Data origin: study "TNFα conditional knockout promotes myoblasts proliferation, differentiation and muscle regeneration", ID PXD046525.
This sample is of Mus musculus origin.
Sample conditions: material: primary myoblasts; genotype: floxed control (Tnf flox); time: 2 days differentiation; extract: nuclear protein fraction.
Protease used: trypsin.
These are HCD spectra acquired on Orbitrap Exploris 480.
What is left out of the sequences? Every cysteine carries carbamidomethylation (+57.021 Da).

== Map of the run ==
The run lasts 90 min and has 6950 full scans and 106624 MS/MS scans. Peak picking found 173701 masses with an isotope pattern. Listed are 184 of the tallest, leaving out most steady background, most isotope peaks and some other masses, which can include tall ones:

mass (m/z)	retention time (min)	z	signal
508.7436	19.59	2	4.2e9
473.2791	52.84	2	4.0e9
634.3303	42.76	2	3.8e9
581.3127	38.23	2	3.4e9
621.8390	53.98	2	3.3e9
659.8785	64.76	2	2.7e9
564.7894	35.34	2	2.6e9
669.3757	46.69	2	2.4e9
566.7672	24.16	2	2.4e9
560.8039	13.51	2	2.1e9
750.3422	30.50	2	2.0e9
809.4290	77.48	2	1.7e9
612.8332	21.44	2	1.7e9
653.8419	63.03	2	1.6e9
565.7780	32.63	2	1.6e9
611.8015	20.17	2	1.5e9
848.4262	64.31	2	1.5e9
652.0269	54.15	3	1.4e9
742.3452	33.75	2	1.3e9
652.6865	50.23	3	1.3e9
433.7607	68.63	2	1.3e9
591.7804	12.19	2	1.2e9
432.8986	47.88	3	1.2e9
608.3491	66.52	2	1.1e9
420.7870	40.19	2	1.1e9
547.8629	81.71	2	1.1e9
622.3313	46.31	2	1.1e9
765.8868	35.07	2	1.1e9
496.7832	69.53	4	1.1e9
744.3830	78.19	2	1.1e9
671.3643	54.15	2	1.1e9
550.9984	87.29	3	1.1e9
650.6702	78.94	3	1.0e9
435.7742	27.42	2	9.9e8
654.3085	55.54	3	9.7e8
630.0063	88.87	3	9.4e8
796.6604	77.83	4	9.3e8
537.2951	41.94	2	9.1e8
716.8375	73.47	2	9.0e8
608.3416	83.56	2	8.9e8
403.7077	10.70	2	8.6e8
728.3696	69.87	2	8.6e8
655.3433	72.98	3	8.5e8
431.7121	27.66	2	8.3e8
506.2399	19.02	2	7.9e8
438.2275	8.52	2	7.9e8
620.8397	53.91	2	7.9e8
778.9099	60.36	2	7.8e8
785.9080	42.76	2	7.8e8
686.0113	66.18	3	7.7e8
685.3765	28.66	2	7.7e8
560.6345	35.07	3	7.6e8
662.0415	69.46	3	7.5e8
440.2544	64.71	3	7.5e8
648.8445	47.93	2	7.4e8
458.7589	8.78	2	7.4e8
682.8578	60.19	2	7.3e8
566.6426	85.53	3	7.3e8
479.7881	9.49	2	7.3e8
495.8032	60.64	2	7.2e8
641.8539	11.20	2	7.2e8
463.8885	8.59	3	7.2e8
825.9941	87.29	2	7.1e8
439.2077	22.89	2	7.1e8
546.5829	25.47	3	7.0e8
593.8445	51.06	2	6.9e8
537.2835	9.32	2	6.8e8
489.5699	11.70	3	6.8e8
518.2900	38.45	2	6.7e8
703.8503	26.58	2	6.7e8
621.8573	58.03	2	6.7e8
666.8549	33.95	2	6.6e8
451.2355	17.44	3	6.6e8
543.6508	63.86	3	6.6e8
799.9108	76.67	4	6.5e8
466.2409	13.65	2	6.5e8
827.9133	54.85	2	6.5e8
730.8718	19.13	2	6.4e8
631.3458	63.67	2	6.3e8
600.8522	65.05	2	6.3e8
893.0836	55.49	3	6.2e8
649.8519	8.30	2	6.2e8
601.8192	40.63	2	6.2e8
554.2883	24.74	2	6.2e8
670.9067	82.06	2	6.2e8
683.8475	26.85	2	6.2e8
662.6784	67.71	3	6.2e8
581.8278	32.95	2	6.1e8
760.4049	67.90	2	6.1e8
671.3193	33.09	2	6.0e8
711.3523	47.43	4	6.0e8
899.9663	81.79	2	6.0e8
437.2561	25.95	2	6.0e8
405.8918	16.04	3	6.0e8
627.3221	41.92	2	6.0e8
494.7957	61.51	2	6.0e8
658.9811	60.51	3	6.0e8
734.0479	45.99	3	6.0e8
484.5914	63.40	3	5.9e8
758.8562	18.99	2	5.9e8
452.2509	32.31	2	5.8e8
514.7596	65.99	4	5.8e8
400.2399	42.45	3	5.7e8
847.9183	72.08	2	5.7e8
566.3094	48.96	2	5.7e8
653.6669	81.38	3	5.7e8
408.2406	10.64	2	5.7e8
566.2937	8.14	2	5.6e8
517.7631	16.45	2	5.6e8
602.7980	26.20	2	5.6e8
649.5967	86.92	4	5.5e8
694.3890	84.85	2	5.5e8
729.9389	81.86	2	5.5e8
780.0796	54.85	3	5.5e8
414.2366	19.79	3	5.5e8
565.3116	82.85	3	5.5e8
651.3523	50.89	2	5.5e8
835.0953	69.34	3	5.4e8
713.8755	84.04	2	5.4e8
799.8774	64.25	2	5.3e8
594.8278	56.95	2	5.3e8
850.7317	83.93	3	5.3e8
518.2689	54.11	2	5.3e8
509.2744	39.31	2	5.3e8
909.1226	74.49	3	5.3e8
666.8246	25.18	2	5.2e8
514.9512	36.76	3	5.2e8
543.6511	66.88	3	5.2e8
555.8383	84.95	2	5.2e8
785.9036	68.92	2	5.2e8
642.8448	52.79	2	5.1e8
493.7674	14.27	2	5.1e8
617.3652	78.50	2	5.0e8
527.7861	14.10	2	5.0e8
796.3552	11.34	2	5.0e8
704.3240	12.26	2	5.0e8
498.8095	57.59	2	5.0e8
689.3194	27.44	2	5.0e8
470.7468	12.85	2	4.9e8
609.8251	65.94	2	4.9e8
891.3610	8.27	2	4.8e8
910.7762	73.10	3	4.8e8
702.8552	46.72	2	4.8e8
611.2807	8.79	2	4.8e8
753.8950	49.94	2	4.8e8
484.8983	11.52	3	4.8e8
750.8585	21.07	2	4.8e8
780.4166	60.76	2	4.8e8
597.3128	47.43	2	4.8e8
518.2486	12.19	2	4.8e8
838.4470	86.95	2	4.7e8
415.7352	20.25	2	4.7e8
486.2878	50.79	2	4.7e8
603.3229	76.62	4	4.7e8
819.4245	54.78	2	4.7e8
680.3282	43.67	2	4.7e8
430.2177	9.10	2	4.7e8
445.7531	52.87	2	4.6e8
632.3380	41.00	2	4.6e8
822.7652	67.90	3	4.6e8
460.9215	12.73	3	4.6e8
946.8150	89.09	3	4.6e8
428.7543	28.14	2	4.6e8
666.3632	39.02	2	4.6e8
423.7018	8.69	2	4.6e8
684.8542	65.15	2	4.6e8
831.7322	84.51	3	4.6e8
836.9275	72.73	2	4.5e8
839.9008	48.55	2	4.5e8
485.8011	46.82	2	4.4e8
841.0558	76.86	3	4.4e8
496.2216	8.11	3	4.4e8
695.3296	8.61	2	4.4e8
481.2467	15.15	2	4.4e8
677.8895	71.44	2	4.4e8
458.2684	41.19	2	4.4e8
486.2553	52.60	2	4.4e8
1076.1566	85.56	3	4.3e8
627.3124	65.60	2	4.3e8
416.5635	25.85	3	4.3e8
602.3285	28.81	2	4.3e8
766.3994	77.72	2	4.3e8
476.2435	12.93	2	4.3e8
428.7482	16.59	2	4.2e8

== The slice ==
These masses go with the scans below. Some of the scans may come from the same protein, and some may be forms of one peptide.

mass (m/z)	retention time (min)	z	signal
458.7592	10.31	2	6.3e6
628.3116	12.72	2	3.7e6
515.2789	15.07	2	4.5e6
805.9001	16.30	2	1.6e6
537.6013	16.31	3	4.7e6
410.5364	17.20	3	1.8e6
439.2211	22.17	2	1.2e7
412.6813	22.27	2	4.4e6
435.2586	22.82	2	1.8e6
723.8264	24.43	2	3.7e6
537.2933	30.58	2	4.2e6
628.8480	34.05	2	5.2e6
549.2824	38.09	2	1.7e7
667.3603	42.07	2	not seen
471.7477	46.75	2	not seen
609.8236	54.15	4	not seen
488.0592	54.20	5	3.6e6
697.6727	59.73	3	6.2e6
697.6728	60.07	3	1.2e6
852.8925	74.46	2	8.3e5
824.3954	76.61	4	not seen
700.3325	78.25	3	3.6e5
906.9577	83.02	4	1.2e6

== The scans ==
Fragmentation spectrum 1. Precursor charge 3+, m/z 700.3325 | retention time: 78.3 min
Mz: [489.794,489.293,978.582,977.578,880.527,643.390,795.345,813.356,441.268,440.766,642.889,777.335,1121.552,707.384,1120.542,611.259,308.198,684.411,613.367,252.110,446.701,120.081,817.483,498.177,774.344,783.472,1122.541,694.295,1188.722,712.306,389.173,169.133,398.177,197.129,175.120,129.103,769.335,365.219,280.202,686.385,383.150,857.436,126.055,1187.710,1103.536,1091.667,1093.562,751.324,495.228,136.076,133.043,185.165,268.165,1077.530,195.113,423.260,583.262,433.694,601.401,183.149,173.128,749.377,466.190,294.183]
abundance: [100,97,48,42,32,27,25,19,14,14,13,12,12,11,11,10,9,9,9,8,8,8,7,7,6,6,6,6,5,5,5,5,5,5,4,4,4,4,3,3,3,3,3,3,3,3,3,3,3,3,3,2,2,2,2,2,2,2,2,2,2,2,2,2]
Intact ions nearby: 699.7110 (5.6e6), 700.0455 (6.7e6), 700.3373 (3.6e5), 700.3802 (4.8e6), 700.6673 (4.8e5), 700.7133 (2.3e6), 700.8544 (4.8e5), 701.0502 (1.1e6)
Interpreted peaks: 774.344 [y7]; 749.377 [b6]; 129.103 [y1-H2O]; 185.165 [a2]; 120.081 [F immonium]; 133.043 [C(cam) immonium]; 136.076 [Y immonium]
Peptide matches:
1) VICVNYLVGFCPEGPSCK [possible]
2) SFSSSSSSSSSKKMGSIFDR [unlikely]
The fragments do not clearly separate these candidates.
Protein: Cleavage and polyadenylation specificity factor subunit 4 (Cpsf4, Q8BQZ5), if the peptide is right
Probable second peptide in the scan: NHMDITTPPLPPVAPEVLR/3 at m/z 699.71, with 175.120 [y1]; 252.110 [b2]; 383.150 [b3]; 498.177 [b4]; 611.259 [b5]; 613.367 [y5]; 712.306 [b6]; 783.472 [y7]; 813.356 [b7]; 880.527 [y8]; 977.578 [y9]; 1120.542 [b10]; 1187.710 [y11]

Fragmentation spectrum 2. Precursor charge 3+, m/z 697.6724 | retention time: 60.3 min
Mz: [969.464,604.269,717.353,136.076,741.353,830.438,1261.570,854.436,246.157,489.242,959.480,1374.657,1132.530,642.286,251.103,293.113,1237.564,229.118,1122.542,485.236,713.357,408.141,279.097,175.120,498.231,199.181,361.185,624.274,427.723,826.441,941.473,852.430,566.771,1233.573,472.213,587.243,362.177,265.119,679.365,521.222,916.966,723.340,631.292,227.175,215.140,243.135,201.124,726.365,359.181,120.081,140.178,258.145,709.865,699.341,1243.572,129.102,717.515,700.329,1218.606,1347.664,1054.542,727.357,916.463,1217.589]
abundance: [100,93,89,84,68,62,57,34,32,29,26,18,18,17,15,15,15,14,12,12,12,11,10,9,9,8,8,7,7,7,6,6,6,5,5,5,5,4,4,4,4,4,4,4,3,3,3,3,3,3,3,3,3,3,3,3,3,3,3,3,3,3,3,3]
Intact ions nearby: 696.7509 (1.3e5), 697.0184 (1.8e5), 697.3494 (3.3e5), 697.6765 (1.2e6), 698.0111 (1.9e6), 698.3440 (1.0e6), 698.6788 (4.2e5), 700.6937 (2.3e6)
Interpreted peaks: 969.464 [y9]; 485.236 [y9 2+]; 1132.530 [y10 +Y]; 566.771 [y10 2+]; 1261.570 [y11 +E]; 631.292 [y11 2+]; 916.966 [y16 2+]; 830.438 [b8]; 959.480 [b9 +E]; 1122.542 [b10 +Y]; 129.102 [y1-H2O]; 1243.572 [y11-H2O]; 941.473 [b9-H2O]; 1218.606 [b11-NH3]; 136.076 [Y immonium]
Peptide matches:
1) SGNKSEVKEYLVGDYSMGK [possible]
Protein: Brefeldin A-inhibited guanine nucleotide-exchange protein 3 (Arfgef3, Q3UGY8), if the peptide is right

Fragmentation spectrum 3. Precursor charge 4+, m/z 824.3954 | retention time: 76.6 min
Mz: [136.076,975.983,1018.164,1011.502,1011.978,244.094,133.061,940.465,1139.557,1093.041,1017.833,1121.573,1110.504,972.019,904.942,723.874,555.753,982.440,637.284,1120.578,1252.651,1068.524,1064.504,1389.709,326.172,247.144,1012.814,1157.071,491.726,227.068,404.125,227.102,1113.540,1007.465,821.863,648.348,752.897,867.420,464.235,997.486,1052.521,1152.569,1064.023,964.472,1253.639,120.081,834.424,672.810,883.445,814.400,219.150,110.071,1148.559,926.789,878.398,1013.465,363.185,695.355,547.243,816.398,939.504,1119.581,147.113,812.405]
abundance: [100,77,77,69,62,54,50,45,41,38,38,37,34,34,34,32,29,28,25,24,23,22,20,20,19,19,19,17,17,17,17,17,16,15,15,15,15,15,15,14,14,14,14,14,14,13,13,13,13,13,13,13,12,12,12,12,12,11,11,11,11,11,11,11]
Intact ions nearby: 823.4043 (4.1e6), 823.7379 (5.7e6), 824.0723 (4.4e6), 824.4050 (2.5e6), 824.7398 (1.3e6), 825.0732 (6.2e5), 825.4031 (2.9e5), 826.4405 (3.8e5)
Interpreted peaks: 147.113 [y1 +K]; 363.185 [y3 +SE]; 464.235 [y4 +T]; 834.424 [y7 +EQL]; 997.486 [y8 +Y]; 1068.524 [y9 +A]; 1139.557 [y10 +A]; 1252.651 [y11 +L]; 1389.709 [y12 +H]; 695.355 [y12 2+]; 904.942 [y15 2+ +YQQ]; 940.465 [y16 2+ +A]; 975.983 [y17 2+ +A]; 1011.502 [y18 2+ +A]; 1093.041 [y19 2+ +Y]; 1157.071 [y20 2+ +Q]; 814.400 [y21 3+ +Q]; 926.789 [y24 3+ +SHL]; 964.472 [y25 3+ +L]; 1017.833 [y26 3+ +C]; 244.094 [b2 +DQ]; 404.125 [b3 +C]; 982.440 [b8]; 491.726 [b8 2+]; 1110.504 [b9 +Q]; 555.753 [b9 2+]; 637.284 [b10 2+ +Y]; 672.810 [b11 2+ +A]; 816.398 [y7-H2O]; 1148.559 [y20-NH3 2+]; 227.068 [b2-NH3]; 547.243 [b9-NH3 2+]; 1013.465 [b17-NH3 2+]; 110.071 [H immonium]; 136.076 [Y immonium]; 1018.164 [y26 3+ isotope]
Peptide matches:
1) DQCLSHLQQYAAAYQQHLAAYEQLTSEK [confident]
Protein: Golgin subfamily A member 2 (Golga2, Q921M4)

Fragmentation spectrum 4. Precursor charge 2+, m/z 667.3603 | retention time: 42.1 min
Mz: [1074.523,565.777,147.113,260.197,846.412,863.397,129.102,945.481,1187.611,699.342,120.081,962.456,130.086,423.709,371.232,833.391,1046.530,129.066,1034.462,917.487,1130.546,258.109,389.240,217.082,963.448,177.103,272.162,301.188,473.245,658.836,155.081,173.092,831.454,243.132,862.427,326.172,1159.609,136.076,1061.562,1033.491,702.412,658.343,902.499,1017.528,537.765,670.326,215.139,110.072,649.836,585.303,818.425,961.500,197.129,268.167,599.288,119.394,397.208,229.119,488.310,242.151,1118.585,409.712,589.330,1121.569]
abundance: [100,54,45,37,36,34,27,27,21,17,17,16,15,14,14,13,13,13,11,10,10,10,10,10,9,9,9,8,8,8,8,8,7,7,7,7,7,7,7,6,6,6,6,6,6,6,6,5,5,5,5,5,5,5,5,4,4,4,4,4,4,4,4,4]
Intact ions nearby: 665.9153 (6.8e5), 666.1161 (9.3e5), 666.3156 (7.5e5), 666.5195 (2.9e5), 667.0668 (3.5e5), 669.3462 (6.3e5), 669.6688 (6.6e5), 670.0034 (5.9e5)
Interpreted peaks: 147.113 [y1 +K]; 260.197 [y2 +I]; 389.240 [y3 +E]; 488.310 [y4 +V]; 585.303 [b5]; 699.342 [b6 +N]; 846.412 [b7 +F]; 423.709 [b7 2+]; 945.481 [b8 +V]; 473.245 [b8 2+]; 1074.523 [b9 +E]; 537.765 [b9 2+]; 1187.611 [b10 +I]; 129.102 [y1-H2O]; 130.086 [y1-NH3]; 371.232 [y3-H2O]; 917.487 [a8]; 1046.530 [a9]; 1159.609 [a10]; 215.139 [EI-CO internal]; 229.119 [VE internal]; 243.132 [EI internal]; 120.081 [F immonium]
Peptide matches:
1) GREEINFVEIK [confident]
Protein: Papillary Renal Cell carcinoma (Translocation-associated) (Prcc, Q9EQC8)
Probable second peptide in the scan: TDTDAELDLVSR/2 at m/z 667.83, with 217.082 [b2]; 589.330 [y5]; 702.412 [y6]; 831.454 [y7]; 902.499 [y8]; 1017.528 [y9]

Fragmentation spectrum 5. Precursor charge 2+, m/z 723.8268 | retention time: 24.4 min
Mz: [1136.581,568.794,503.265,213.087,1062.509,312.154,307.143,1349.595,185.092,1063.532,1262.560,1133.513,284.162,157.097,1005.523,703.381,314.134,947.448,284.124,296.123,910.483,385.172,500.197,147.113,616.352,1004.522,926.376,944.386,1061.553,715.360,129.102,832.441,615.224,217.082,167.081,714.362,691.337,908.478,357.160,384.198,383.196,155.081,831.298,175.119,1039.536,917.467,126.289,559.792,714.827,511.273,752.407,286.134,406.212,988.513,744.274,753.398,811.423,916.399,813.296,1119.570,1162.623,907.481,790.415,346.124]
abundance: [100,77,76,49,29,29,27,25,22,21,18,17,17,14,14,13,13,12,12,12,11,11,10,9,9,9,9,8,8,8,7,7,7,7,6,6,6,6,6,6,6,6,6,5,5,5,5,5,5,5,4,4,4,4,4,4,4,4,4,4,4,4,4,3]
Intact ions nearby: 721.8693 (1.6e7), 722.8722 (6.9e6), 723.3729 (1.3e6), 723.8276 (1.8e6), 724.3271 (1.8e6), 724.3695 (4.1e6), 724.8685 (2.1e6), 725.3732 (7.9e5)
Interpreted peaks: 147.113 [y1 +K]; 307.143 [y2 +C]; 406.212 [y3 +V]; 503.265 [y4 +P]; 616.352 [y5 +L]; 703.381 [y6 +S]; 947.448 [y8 +DE]; 1133.513 [y10 +AD]; 1262.560 [y11 +E]; 1349.595 [y12 +S]; 185.092 [b2 +PS]; 314.134 [b3 +E]; 385.172 [b4 +A]; 500.197 [b5 +D]; 615.224 [b6 +D]; 744.274 [b7 +E]; 831.298 [b8 +S]; 944.386 [b9 +L]; 129.102 [y1-H2O]; 167.081 [b2-H2O]; 296.123 [b3-H2O]; 813.296 [b8-H2O]; 926.376 [b9-H2O]; 157.097 [a2]; 714.827 [precursor-H2O 2+]; 217.082 [SE internal]; 357.160 [PVC internal]
Peptide matches:
1) PSEADDESLPVCK [confident]
Protein: Ribonuclease P protein subunit p30 (Rpp30, O88796)

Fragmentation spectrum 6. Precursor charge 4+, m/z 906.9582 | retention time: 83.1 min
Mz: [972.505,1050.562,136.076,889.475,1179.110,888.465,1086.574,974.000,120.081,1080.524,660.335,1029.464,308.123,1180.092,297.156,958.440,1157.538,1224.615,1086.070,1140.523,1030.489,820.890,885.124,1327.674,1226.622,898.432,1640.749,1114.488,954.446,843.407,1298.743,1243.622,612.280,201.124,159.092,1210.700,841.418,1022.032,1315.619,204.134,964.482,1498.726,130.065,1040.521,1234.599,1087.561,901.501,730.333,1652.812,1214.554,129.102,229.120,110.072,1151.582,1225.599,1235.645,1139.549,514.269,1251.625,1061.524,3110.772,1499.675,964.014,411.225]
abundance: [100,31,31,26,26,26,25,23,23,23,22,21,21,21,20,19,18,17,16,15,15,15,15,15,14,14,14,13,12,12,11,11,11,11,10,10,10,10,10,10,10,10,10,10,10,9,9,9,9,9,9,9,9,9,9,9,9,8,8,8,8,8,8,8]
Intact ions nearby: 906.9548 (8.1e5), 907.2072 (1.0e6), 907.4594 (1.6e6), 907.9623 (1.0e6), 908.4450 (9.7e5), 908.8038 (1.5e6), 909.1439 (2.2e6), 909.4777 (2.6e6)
Interpreted peaks: 1298.743 [y11]; 888.465 [y15 2+]; 972.505 [y17 2+ +PA]; 1022.032 [y18 2+ +V]; 1050.562 [y19 2+ +G]; 1086.070 [y20 2+ +A]; 1179.110 [y22 2+ +GE]; 885.124 [y25 3+ +PAQ]; 229.120 [b2 +EV]; 730.333 [b7]; 843.407 [b8 +I]; 1140.523 [b11 +EPA]; 964.014 [y17-NH3 2+]; 1234.599 [y23-NH3 2+]; 411.225 [b4-H2O]; 954.446 [b9-H2O]; 201.124 [a2]; 297.156 [PAQ internal]; 110.072 [H immonium]; 1086.574 [y20 2+ isotope]
Peptide matches:
1) EVSLADDIEPAQGEAGVPAPHENPTAQQIMQLLR [probable]
Protein: Golgin subfamily A member 2 (Golga2, Q921M4)

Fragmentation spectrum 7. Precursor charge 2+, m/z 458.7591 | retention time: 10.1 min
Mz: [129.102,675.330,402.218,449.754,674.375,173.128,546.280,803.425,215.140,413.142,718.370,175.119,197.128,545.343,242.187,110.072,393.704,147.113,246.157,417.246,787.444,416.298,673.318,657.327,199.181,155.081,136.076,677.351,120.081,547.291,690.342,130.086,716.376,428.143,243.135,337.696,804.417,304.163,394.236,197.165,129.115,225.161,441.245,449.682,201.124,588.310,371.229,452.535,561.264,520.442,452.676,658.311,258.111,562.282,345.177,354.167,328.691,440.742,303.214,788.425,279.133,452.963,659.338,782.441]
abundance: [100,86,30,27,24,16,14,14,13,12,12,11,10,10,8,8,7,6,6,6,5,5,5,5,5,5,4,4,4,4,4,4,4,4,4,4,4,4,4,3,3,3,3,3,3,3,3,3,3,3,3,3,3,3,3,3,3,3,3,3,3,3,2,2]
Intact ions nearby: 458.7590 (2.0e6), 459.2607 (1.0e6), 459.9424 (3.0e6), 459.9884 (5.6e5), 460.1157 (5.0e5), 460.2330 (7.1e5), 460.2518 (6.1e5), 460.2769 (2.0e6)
Interpreted peaks: 175.119 [y1 +R]; 304.163 [y2 +E]; 417.246 [y3 +I]; 675.330 [y5 +EE]; 803.425 [y6 +K]; 402.218 [y6 2+]; 242.187 [b2 +LK]; 371.229 [b3 +E]; 657.327 [y5-H2O]; 658.311 [y5-NH3]; 393.704 [y6-NH3 2+]; 225.161 [b2-NH3]; 449.754 [precursor-H2O 2+]; 129.115 [R immonium]
Peptide matches:
1) LKEEIER [probable]

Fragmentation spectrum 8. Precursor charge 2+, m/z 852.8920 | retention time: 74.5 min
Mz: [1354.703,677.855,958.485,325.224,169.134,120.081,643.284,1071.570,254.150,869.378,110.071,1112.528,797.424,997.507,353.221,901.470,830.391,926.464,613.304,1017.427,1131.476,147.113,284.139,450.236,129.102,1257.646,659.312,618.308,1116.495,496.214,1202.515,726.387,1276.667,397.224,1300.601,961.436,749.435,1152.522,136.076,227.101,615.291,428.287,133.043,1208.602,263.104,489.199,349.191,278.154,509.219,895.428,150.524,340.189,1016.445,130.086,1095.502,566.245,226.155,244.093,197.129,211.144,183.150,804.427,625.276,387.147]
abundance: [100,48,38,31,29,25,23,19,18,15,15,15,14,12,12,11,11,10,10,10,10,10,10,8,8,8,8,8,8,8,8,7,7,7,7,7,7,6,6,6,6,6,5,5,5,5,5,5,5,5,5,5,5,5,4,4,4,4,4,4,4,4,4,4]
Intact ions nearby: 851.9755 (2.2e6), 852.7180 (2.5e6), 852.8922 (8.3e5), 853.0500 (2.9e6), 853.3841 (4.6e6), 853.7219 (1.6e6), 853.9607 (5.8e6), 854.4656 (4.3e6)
Interpreted peaks: 147.113 [y1 +K]; 618.308 [y6]; 830.391 [y8 +PD]; 961.436 [y9 +M]; 1300.601 [y12 +PEL]; 129.102 [y1-H2O]; 130.086 [y1-NH3]; 387.147 [b3-H2O]
Peptide matches:
1) WSMPELMPDPSAESK [probable]
Protein: Chromodomain helicase DNA binding protein 3 (Chd3, B1AR17)
Probable second peptide in the scan: GSVHDFPEFDANQDAEALYTAMK/3 at m/z 852.72, with 278.154 [y2]; 349.191 [y3]; 450.236 [y4]; 496.214 [b5]; 613.304 [y5]; 643.284 [b6]; 726.387 [y6]; 797.424 [y7]; 869.378 [b8]; 926.464 [y8]; 997.507 [y9]; 1016.445 [b9]; 1112.528 [y10]; 1131.476 [b10]; 1202.515 [b11]

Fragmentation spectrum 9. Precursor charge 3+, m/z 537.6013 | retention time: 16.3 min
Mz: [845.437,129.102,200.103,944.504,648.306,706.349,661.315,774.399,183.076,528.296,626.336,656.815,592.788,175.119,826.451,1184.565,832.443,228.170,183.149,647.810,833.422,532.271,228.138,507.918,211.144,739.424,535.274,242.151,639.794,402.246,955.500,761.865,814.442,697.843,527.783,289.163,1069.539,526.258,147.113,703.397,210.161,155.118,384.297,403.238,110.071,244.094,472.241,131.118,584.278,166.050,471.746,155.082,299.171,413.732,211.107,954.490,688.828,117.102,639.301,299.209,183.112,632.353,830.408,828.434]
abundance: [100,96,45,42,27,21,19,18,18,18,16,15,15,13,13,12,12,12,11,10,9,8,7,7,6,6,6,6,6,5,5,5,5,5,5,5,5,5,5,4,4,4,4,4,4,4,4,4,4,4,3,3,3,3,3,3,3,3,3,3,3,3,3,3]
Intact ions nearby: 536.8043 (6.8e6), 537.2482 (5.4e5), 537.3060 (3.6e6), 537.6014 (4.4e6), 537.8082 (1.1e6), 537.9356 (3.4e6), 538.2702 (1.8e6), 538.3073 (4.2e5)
Interpreted peaks: 175.119 [y1 +R]; 289.163 [y2 +N]; 402.246 [y3 +L]; 626.336 [y5 +SH]; 739.424 [y6 +L]; 826.451 [y7 +S]; 413.732 [y7 2+]; 955.500 [y8 +E]; 1069.539 [y9 +N]; 535.274 [y9 2+]; 1184.565 [y10 +D]; 592.788 [y10 2+]; 656.815 [y11 2+ +Q]; 706.349 [y12 2+ +V]; 200.103 [b2 +AQ]; 299.171 [b3 +V]; 584.278 [y10-NH3 2+]; 647.810 [y11-H2O 2+]; 648.306 [y11-NH3 2+]; 697.843 [y12-NH3 2+]; 761.865 [y13-NH3 2+]; 183.076 [b2-NH3]; 110.071 [H immonium]
Peptide matches:
1) AQVQDNESLSHLNR [confident]
Protein: Golgin subfamily A member 2 (Golga2, Q921M4)
Probable second peptide in the scan: KVALEEVER/2 at m/z 536.81, with 228.170 [b2]; 299.209 [b3]; 532.271 [y4]; 661.315 [y5]; 774.399 [y6]; 845.437 [y7]; 944.504 [y8]

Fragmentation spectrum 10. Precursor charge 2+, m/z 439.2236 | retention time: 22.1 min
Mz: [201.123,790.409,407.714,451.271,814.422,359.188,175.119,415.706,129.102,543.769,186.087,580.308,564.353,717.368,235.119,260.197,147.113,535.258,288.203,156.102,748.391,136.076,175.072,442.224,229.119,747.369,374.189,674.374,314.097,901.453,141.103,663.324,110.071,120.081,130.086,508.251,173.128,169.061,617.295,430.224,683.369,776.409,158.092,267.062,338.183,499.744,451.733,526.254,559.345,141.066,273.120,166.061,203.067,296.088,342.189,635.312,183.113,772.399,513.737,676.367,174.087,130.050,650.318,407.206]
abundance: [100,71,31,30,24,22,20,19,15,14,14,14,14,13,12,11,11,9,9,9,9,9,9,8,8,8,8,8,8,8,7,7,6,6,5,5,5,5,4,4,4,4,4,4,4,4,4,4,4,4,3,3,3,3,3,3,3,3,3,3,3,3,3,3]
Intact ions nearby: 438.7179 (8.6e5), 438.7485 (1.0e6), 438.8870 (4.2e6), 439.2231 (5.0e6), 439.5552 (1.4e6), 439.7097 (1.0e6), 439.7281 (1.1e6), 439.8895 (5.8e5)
Interpreted peaks: no ion series assigned
Peptide matches: unidentified

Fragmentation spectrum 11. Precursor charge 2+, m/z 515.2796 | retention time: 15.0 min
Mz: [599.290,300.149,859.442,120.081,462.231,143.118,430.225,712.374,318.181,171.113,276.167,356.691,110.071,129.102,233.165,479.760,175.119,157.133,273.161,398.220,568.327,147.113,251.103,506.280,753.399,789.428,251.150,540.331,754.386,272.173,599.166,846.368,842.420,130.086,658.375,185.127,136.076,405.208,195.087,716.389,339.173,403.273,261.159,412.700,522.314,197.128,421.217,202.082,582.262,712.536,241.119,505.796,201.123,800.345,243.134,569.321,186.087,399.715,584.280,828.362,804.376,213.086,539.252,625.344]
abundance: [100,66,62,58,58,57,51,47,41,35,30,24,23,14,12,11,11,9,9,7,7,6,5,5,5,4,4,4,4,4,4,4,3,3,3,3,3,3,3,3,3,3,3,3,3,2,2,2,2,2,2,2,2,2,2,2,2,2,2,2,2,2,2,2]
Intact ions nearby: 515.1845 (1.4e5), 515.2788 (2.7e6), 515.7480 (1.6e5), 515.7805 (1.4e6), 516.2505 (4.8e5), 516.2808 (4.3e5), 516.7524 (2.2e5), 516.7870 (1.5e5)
Interpreted peaks: 175.119 [y1 +R]; 276.167 [y2 +T]; 405.208 [y3 +E]; 462.231 [y4 +G]; 599.290 [y5 +H]; 300.149 [y5 2+]; 712.374 [y6 +L]; 356.691 [y6 2+]; 859.442 [y7 +F]; 430.225 [y7 2+]; 479.760 [y8 2+ +V]; 171.113 [b2 +AV]; 318.181 [b3 +F]; 568.327 [b5 +LH]; 625.344 [b6 +G]; 754.386 [b7 +E]; 582.262 [y5-NH3]; 842.420 [y7-NH3]; 421.217 [y7-H2O 2+]; 143.118 [a2]; 540.331 [a5]; 195.087 [HG internal]; 233.165 [FL-CO internal]; 251.150 [LH internal]; 261.159 [FL internal]; 398.220 [FLH internal]; 110.071 [H immonium]; 120.081 [F immonium]
Peptide matches:
1) AVFLHGETR [confident]
Protein: Ribonuclease P protein subunit p30 (Rpp30, O88796)

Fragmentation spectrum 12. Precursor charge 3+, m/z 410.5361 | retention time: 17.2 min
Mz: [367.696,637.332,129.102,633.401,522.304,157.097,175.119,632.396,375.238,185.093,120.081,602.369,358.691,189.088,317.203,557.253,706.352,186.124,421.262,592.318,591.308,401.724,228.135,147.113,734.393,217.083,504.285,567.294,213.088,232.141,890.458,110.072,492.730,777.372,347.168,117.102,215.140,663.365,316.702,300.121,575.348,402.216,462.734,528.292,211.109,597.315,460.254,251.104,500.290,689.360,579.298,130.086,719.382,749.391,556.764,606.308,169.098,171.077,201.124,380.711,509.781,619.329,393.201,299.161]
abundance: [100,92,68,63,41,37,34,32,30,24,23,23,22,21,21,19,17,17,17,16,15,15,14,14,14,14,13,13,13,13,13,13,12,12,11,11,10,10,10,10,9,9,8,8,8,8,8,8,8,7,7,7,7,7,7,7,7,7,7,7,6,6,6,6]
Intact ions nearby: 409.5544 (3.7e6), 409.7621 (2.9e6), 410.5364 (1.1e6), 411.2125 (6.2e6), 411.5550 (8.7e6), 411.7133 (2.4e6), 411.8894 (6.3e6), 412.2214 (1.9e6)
Interpreted peaks: 175.119 [y1 +R]; 232.141 [y2 +G]; 347.168 [y3 +N[Deamidated]]; 460.254 [y4 +I]; 597.315 [y5 +H]; 299.161 [y5 2+]; 228.135 [b2 +VQ]; 492.730 [y8-H2O 2+]; 556.764 [y9-H2O 2+]; 557.253 [y9-NH3 2+]; 211.109 [b2-NH3]; 110.072 [H immonium]; 120.081 [F immonium]
Peptide matches:
1) VQEFEHIN[Deamidated]GR [confident]
Protein: Chromodomain helicase DNA binding protein 3 (Chd3, B1AR17)

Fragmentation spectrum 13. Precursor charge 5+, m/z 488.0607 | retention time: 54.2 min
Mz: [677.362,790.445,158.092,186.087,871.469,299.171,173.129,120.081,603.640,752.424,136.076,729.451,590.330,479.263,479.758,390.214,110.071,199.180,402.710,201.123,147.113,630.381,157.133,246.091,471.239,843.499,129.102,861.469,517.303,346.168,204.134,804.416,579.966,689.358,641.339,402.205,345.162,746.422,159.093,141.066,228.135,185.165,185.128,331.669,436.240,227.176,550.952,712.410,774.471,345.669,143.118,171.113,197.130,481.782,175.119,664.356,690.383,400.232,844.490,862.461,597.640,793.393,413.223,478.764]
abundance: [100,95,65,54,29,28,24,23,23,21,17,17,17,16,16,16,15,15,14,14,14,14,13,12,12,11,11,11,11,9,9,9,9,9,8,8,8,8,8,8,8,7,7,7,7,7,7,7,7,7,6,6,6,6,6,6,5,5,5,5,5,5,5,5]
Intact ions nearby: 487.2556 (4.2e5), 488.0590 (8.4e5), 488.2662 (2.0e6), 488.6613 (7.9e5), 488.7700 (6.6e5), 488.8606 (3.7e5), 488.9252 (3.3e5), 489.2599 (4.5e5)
Interpreted peaks: 175.119 [y1 +R]; 712.410 [y6]; 481.782 [y8 2+ +LH]; 689.358 [y12 2+]; 550.952 [y14 3+ +CI]; 579.966 [y15 3+ +S]; 603.640 [y16 3+ +A]; 641.339 [y17 3+ +L]; 402.205 [b4]; 158.092 [y1-NH3]; 110.071 [H immonium]
Peptide matches:
1) SSVQLLASCIDKGDLHSLHSLR [probable]
Protein: Xin actin-binding repeat-containing protein 1 (Xirp1, O70373)
Probable second peptide in the scan: NALSSLWGK/2 at m/z 488.27, with 147.113 [y1]; 186.087 [b2]; 204.134 [y2]; 299.171 [b3]; 390.214 [y3]; 590.330 [y5]; 677.362 [y6]; 790.445 [y7]

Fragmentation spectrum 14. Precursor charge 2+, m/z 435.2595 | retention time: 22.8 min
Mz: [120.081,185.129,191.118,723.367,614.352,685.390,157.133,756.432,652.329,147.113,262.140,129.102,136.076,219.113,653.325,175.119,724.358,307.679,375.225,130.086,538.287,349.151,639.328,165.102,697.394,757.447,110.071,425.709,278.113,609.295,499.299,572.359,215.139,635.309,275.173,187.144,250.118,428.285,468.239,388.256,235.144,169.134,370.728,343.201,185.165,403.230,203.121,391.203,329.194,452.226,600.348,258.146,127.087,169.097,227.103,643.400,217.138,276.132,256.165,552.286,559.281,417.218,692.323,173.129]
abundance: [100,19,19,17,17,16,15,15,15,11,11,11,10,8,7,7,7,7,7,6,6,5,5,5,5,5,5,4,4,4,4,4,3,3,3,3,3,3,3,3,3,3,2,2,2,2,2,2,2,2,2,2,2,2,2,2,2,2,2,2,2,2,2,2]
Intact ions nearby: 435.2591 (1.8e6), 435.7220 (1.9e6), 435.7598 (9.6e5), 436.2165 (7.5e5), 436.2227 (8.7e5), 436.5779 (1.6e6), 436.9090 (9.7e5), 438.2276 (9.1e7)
Interpreted peaks: 147.113 [y1 +K]; 275.173 [y2 +Q]; 388.256 [y3 +L]; 614.352 [y5 +PE]; 307.679 [y5 2+]; 685.390 [y6 +A]; 343.201 [y6 2+]; 756.432 [y7 +A]; 185.129 [b2 +IA]; 256.165 [b3 +A]; 129.102 [y1-H2O]; 130.086 [y1-NH3]; 258.146 [y2-NH3]; 157.133 [a2]
Peptide matches:
1) IAAPELQK [confident]
Protein: Papillary Renal Cell carcinoma (Translocation-associated) (Prcc, Q9EQC8)
Probable second peptide in the scan: FANYIDK/2 at m/z 435.72, with 219.113 [b2]; 262.140 [y2]; 375.225 [y3]; 538.287 [y4]; 652.329 [y5]; 723.367 [y6]

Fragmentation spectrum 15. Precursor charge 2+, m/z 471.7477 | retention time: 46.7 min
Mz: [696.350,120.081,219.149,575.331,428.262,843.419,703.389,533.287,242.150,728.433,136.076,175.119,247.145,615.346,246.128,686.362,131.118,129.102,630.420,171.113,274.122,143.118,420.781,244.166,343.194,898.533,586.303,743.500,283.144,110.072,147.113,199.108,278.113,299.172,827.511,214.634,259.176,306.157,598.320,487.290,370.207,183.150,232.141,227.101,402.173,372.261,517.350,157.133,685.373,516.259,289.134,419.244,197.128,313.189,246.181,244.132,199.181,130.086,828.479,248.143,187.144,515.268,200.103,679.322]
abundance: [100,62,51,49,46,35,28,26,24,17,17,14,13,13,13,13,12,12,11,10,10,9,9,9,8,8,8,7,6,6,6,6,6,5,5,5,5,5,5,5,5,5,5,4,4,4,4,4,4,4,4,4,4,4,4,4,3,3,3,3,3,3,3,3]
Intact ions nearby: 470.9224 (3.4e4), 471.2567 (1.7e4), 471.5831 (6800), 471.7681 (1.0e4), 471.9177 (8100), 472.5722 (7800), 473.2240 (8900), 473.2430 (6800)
Interpreted peaks: 175.119 [y1 +R]; 306.157 [y2 +M]; 419.244 [y3 +I]; 533.287 [y4 +N]; 696.350 [y5 +Y]; 843.419 [y6 +F]; 247.145 [b2 +VF]; 289.134 [y2-NH3]; 516.259 [y4-NH3]; 679.322 [y5-NH3]; 219.149 [a2]; 278.113 [YN internal]; 120.081 [F immonium]; 136.076 [Y immonium]
Peptide matches:
1) VFYNIMR [confident]
Protein: Epoxide hydrolase 1 (Ephx1, Q9D379)

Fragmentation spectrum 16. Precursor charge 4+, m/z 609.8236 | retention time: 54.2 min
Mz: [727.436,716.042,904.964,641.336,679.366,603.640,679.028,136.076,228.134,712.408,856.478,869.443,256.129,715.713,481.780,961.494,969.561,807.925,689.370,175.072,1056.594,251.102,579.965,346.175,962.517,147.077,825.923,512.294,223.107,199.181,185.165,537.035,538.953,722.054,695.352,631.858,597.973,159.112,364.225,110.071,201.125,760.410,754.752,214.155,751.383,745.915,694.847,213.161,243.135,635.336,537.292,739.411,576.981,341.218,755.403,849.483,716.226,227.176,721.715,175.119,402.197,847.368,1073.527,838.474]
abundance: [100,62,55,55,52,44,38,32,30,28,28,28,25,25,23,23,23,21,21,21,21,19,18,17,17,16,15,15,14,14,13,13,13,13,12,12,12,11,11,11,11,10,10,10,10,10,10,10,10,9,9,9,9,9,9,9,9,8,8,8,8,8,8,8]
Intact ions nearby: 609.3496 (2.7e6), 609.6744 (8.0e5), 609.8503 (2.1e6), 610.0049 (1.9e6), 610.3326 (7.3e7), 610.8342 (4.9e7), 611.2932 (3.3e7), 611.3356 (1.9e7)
The same neutral mass as scan 13, at another charge and at about the same time. Shared peaks include that scan's b4, y1, y6, y8 2+, y12 2+, y15 3+, y16 3+ and y17 3+.
Interpreted peaks: 175.119 [y1 +R]; 512.294 [y4 +HSL]; 712.408 [y6 +SL]; 849.483 [y7 +H]; 481.780 [y8 2+ +L]; 631.858 [y11 2+ +KGD]; 689.370 [y12 2+ +D]; 745.915 [y13 2+ +I]; 825.923 [y14 2+ +C]; 869.443 [y15 2+ +S]; 579.965 [y15 3+]; 904.964 [y16 2+ +A]; 603.640 [y16 3+]; 961.494 [y17 2+ +L]; 641.336 [y17 3+]; 679.028 [y18 3+ +L]; 721.715 [y19 3+ +Q]; 754.752 [y20 3+ +V]; 175.072 [b2 +SS]; 402.197 [b4 +VQ]; 256.129 [b3-H2O]; 147.077 [a2]; 199.181 [LL-CO internal]; 201.125 [SL internal]; 227.176 [LL internal]; 228.134 [VQ internal]; 341.218 [VQL internal]; 110.071 [H immonium]; 679.366 [y18 3+ isotope]; 722.054 [y19 3+ isotope]
Peptide matches:
1) SSVQLLASCIDKGDLHSLHSLR [confident]
Protein: Xin actin-binding repeat-containing protein 1 (Xirp1, O70373)
Probable second peptide in the scan: YSLEPVAAELK/2 at m/z 610.33, with 251.102 [b2]; 727.436 [y7]; 856.478 [y8]; 969.561 [y9]; 1056.594 [y10]

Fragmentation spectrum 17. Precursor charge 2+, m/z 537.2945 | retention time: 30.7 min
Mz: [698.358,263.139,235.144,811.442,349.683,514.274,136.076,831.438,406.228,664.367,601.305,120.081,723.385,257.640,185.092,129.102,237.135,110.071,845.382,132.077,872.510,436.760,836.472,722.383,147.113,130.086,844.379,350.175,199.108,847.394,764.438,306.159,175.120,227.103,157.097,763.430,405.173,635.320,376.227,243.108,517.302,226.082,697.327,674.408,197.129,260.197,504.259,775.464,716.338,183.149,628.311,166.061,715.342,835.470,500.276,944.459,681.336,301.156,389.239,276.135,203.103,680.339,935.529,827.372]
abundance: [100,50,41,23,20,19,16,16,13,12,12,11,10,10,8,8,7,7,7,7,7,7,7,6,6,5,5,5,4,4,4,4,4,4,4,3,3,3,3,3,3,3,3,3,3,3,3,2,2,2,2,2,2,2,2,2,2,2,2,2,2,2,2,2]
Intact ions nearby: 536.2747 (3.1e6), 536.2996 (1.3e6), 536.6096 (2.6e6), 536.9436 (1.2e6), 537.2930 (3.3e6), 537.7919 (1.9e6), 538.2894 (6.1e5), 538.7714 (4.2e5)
Interpreted peaks: 175.120 [y1 +R]; 514.274 [y5]; 257.640 [y5 2+]; 601.305 [y6 +S]; 301.156 [y6 2+]; 698.358 [y7 +P]; 349.683 [y7 2+]; 811.442 [y8 +L]; 406.228 [y8 2+]; 263.139 [b2 +YV]; 376.227 [b3 +L]; 681.336 [y7-NH3]; 235.144 [a2]; 157.097 [PS-CO internal]; 185.092 [PS internal]; 243.108 [GQG internal]; 136.076 [Y immonium]
Peptide matches:
1) YVLPSPGQGR [probable]
Protein: Xin actin-binding repeat-containing protein 1 (Xirp1, O70373)

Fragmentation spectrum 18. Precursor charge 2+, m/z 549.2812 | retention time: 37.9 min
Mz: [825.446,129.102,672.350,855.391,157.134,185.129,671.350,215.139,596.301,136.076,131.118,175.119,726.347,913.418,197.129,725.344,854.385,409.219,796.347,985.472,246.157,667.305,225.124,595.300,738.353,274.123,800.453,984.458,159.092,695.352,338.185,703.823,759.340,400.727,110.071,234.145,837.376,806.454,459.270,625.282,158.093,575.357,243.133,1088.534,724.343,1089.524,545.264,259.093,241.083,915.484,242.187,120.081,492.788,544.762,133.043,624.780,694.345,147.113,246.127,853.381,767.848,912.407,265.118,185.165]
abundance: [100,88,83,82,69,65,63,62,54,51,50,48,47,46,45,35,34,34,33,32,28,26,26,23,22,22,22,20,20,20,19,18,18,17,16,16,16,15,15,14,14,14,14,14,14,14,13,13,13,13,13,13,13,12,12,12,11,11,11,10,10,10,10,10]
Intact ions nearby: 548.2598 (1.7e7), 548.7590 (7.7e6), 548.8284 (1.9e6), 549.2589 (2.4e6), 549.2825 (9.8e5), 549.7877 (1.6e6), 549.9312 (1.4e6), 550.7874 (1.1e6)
Interpreted peaks: no ion series assigned
Peptide matches: none found

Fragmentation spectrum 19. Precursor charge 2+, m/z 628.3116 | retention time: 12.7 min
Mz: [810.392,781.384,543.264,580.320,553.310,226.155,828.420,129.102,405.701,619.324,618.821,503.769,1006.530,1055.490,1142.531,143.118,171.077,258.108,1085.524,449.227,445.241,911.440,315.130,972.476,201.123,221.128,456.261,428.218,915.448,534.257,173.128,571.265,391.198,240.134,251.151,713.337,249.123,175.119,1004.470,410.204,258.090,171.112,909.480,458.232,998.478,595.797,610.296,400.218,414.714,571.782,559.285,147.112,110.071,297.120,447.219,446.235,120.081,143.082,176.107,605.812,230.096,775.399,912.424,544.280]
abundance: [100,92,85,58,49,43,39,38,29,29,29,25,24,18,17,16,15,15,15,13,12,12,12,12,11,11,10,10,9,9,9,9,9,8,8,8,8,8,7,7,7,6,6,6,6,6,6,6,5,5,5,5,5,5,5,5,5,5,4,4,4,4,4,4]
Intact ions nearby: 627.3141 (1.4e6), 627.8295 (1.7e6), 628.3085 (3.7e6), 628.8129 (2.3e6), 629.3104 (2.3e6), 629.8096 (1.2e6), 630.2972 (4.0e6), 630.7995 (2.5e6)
Interpreted peaks: 175.119 [y1 +R]; 456.261 [y4 +PPS]; 553.310 [y5 +P]; 713.337 [y6 +C]; 810.392 [y7 +P]; 405.701 [y7 2+]; 911.440 [y8 +T]; 998.478 [y9 +S]; 1055.490 [y10 +G]; 1142.531 [y11 +S]; 201.123 [b2 +IS]; 447.219 [y8-H2O 2+]; 240.134 [b3-H2O]; 428.218 [b5-H2O]; 173.128 [a2]
Peptide matches:
1) ISGSTPCPPPSR [confident]
Protein: Xin actin-binding repeat-containing protein 1 (Xirp1, O70373)

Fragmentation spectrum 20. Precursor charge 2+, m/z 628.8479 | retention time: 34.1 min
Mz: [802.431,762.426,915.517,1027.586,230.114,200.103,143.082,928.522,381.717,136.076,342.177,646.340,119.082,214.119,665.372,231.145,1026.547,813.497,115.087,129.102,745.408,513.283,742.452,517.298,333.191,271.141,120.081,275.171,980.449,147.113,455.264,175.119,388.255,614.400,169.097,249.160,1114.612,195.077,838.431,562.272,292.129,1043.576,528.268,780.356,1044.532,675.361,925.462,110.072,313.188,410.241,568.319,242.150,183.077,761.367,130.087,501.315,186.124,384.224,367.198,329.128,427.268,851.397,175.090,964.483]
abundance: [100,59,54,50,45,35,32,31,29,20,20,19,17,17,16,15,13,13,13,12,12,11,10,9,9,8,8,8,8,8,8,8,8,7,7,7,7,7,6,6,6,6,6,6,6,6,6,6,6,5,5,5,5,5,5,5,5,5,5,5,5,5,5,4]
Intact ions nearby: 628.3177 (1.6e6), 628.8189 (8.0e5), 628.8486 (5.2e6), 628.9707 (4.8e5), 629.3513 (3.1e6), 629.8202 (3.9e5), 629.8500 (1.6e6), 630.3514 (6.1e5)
Interpreted peaks: 147.113 [y1 +K]; 275.171 [y2 +Q]; 388.255 [y3 +L]; 517.298 [y4 +E]; 646.340 [y5 +E]; 745.408 [y6 +V]; 802.431 [y7 +G]; 915.517 [y8 +L]; 1043.576 [y9 +Q]; 1114.612 [y10 +A]; 143.082 [b2 +AA]; 214.119 [b3 +A]; 342.177 [b4 +Q]; 455.264 [b5 +L]; 129.102 [y1-H2O]; 130.087 [y1-NH3]; 1026.547 [y9-NH3]; 513.283 [y9-H2O 2+]; 115.087 [a2]; 186.124 [a3]; 427.268 [a5]; 271.141 [AAQ internal]; 313.188 [AQL internal]; 384.224 [AAQL internal]
Peptide matches:
1) AAAQLGVEELQK [confident]
Protein: Golgin subfamily A member 2 (Golga2, Q921M4)

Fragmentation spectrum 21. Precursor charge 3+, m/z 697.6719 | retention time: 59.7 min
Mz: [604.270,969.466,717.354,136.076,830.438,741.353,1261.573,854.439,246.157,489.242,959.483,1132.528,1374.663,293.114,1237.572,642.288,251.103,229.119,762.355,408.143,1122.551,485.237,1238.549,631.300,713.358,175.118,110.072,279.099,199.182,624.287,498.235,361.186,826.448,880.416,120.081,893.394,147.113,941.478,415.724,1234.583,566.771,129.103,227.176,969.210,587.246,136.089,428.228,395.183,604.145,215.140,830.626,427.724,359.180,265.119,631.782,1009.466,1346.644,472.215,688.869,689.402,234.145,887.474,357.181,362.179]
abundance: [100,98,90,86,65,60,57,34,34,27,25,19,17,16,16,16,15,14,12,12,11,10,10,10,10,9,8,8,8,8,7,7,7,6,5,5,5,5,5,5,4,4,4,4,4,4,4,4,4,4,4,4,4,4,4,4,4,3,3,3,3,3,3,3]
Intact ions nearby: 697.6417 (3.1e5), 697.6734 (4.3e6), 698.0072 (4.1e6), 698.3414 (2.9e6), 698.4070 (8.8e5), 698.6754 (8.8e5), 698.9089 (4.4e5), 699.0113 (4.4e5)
Interpreted peaks: 147.113 [y1 +K]; 969.466 [y9]; 485.237 [y9 2+]; 1132.528 [y10 +Y]; 566.771 [y10 2+]; 1261.573 [y11 +E]; 631.300 [y11 2+]; 830.438 [b8]; 415.724 [b8 2+]; 959.483 [b9 +E]; 1122.551 [b10 +Y]; 129.103 [y1-H2O]; 941.478 [b9-H2O]; 1374.663 [b13-NH3]; 136.076 [Y immonium]
Peptide matches:
1) SGNKSEVKEYLVGDYSMGK [possible]
Protein: Brefeldin A-inhibited guanine nucleotide-exchange protein 3 (Arfgef3, Q3UGY8), if the peptide is right

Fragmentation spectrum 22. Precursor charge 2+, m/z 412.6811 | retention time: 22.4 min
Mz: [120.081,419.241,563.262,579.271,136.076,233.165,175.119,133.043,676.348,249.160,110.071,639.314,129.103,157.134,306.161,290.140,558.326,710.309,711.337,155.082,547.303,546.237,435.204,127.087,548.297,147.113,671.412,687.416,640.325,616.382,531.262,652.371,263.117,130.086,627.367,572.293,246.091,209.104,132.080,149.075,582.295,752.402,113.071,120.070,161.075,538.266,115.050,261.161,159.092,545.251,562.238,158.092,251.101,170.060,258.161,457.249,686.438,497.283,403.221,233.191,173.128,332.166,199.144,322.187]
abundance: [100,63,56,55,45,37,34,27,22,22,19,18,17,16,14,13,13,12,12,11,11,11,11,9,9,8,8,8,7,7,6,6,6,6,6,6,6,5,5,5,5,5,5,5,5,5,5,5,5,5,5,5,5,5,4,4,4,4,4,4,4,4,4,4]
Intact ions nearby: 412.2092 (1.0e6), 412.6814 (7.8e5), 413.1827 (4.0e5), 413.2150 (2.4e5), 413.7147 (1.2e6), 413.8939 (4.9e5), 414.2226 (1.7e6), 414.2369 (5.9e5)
Interpreted peaks: 175.119 [y1 +R]; 322.187 [y2 +F]; 419.241 [y3 +P]; 579.271 [y4 +C]; 290.140 [y4 2+]; 710.309 [y5 +M]; 115.050 [b2 +GG]; 246.091 [b3 +M]; 158.092 [y1-NH3]; 562.238 [y4-NH3]; 120.081 [F immonium]; 133.043 [C(cam) immonium]
Peptide matches:
1) GGMCPFR [confident]
Protein: Cleavage and polyadenylation specificity factor subunit 4 (Cpsf4, Q8BQZ5)

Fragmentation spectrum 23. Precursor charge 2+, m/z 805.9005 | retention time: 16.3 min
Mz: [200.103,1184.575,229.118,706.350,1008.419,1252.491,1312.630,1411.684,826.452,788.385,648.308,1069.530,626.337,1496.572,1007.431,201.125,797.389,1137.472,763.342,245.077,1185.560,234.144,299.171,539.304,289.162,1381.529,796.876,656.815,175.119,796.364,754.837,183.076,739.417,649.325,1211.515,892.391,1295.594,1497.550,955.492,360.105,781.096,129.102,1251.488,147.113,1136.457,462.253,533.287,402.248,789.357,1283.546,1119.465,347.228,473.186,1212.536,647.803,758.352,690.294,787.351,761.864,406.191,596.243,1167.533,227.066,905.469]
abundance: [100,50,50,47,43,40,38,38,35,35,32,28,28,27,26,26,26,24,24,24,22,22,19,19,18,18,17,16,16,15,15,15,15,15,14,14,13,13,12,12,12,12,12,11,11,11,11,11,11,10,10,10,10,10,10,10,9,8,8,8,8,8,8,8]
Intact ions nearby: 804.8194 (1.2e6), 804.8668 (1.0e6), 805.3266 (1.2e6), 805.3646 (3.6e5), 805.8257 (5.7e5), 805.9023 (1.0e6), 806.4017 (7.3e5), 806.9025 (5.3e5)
The same neutral mass as scan 9, in a different charge state and at about the same time. The peaks in common include that scan's y5, y6, y7, y8, y9, y10, y11 2+ and y12 2+.
Interpreted peaks: 175.119 [y1 +R]; 289.162 [y2 +N]; 402.248 [y3 +L]; 539.304 [y4 +H]; 626.337 [y5 +S]; 739.417 [y6 +L]; 826.452 [y7 +S]; 955.492 [y8 +E]; 1069.530 [y9 +N]; 1184.575 [y10 +D]; 1312.630 [y11 +Q]; 656.815 [y11 2+]; 1411.684 [y12 +V]; 706.350 [y12 2+]; 200.103 [b2 +AQ]; 299.171 [b3 +V]; 1167.533 [y10-NH3]; 1295.594 [y11-NH3]; 648.308 [y11-NH3 2+]; 761.864 [y13-NH3 2+]; 183.076 [b2-NH3]; 797.389 [precursor-NH3 2+]; 201.125 [SL internal]
Peptide matches:
1) AQVQDNESLSHLNR [confident]
Protein: Golgin subfamily A member 2 (Golga2, Q921M4)

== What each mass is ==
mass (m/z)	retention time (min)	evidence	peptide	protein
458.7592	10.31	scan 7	LKEEIER	-
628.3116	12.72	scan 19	ISGSTPCPPPSR	Xirp1
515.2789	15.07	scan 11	AVFLHGETR	Rpp30
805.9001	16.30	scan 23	AQVQDNESLSHLNR	Golga2
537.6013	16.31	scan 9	AQVQDNESLSHLNR	Golga2
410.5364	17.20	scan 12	VQEFEHIN[Deamidated]GR	Chd3
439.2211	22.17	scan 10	unknown	-
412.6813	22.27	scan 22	GGMCPFR	Cpsf4
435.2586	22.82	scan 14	IAAPELQK	Prcc
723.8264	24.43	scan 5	PSEADDESLPVCK	Rpp30
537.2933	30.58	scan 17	YVLPSPGQGR	Xirp1
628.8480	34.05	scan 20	AAAQLGVEELQK	Golga2
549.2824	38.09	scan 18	unknown	-
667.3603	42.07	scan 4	GREEINFVEIK	Prcc
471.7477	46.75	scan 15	VFYNIMR	Ephx1
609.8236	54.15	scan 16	SSVQLLASCIDKGDLHSLHSLR	Xirp1
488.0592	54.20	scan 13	SSVQLLASCIDKGDLHSLHSLR	Xirp1
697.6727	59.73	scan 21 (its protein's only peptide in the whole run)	SGNKSEVKEYLVGDYSMGK (only a guess)	Arfgef3, if the peptide is right (rests on one peptide)
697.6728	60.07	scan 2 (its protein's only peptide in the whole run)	SGNKSEVKEYLVGDYSMGK (uncertain)	Arfgef3, if the peptide is right (rests on one peptide)
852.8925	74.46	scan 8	WSMPELMPDPSAESK	Chd3
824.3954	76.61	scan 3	DQCLSHLQQYAAAYQQHLAAYEQLTSEK	Golga2
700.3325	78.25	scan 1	VICVNYLVGFCPEGPSCK (only a guess)	Cpsf4, if the peptide is right
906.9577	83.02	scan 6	EVSLADDIEPAQGEAGVPAPHENPTAQQIMQLLR	Golga2

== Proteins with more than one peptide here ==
- Scans 3, 6, 9, 20 and 23: 4 peptides of Golgin subfamily A member 2 (Golga2, Q921M4). These scans cover residues 329-340, 485-498, 613-640 and 932-965 of its 999 residues.
- Scans 4 and 14: 2 peptides of Papillary Renal Cell carcinoma (Translocation-associated) (Prcc, Q9EQC8). These scans cover residues 147-154 and 404-414 of its 491 residues.
- Scans 5 and 11: 2 peptides of Ribonuclease P protein subunit p30 (Rpp30, O88796). These scans cover residues 227-235 and 250-262 of its 268 residues.
- Scans 8 and 12: 2 peptides of Chromodomain helicase DNA binding protein 3 (Chd3, B1AR17). These scans cover residues 1554-1578 of its 2055 residues.
- Scans 13, 16, 17 and 19: 3 peptides of Xin actin-binding repeat-containing protein 1 (Xirp1, O70373). These scans cover residues 809-818, 928-949 and 991-1002 of its 1129 residues.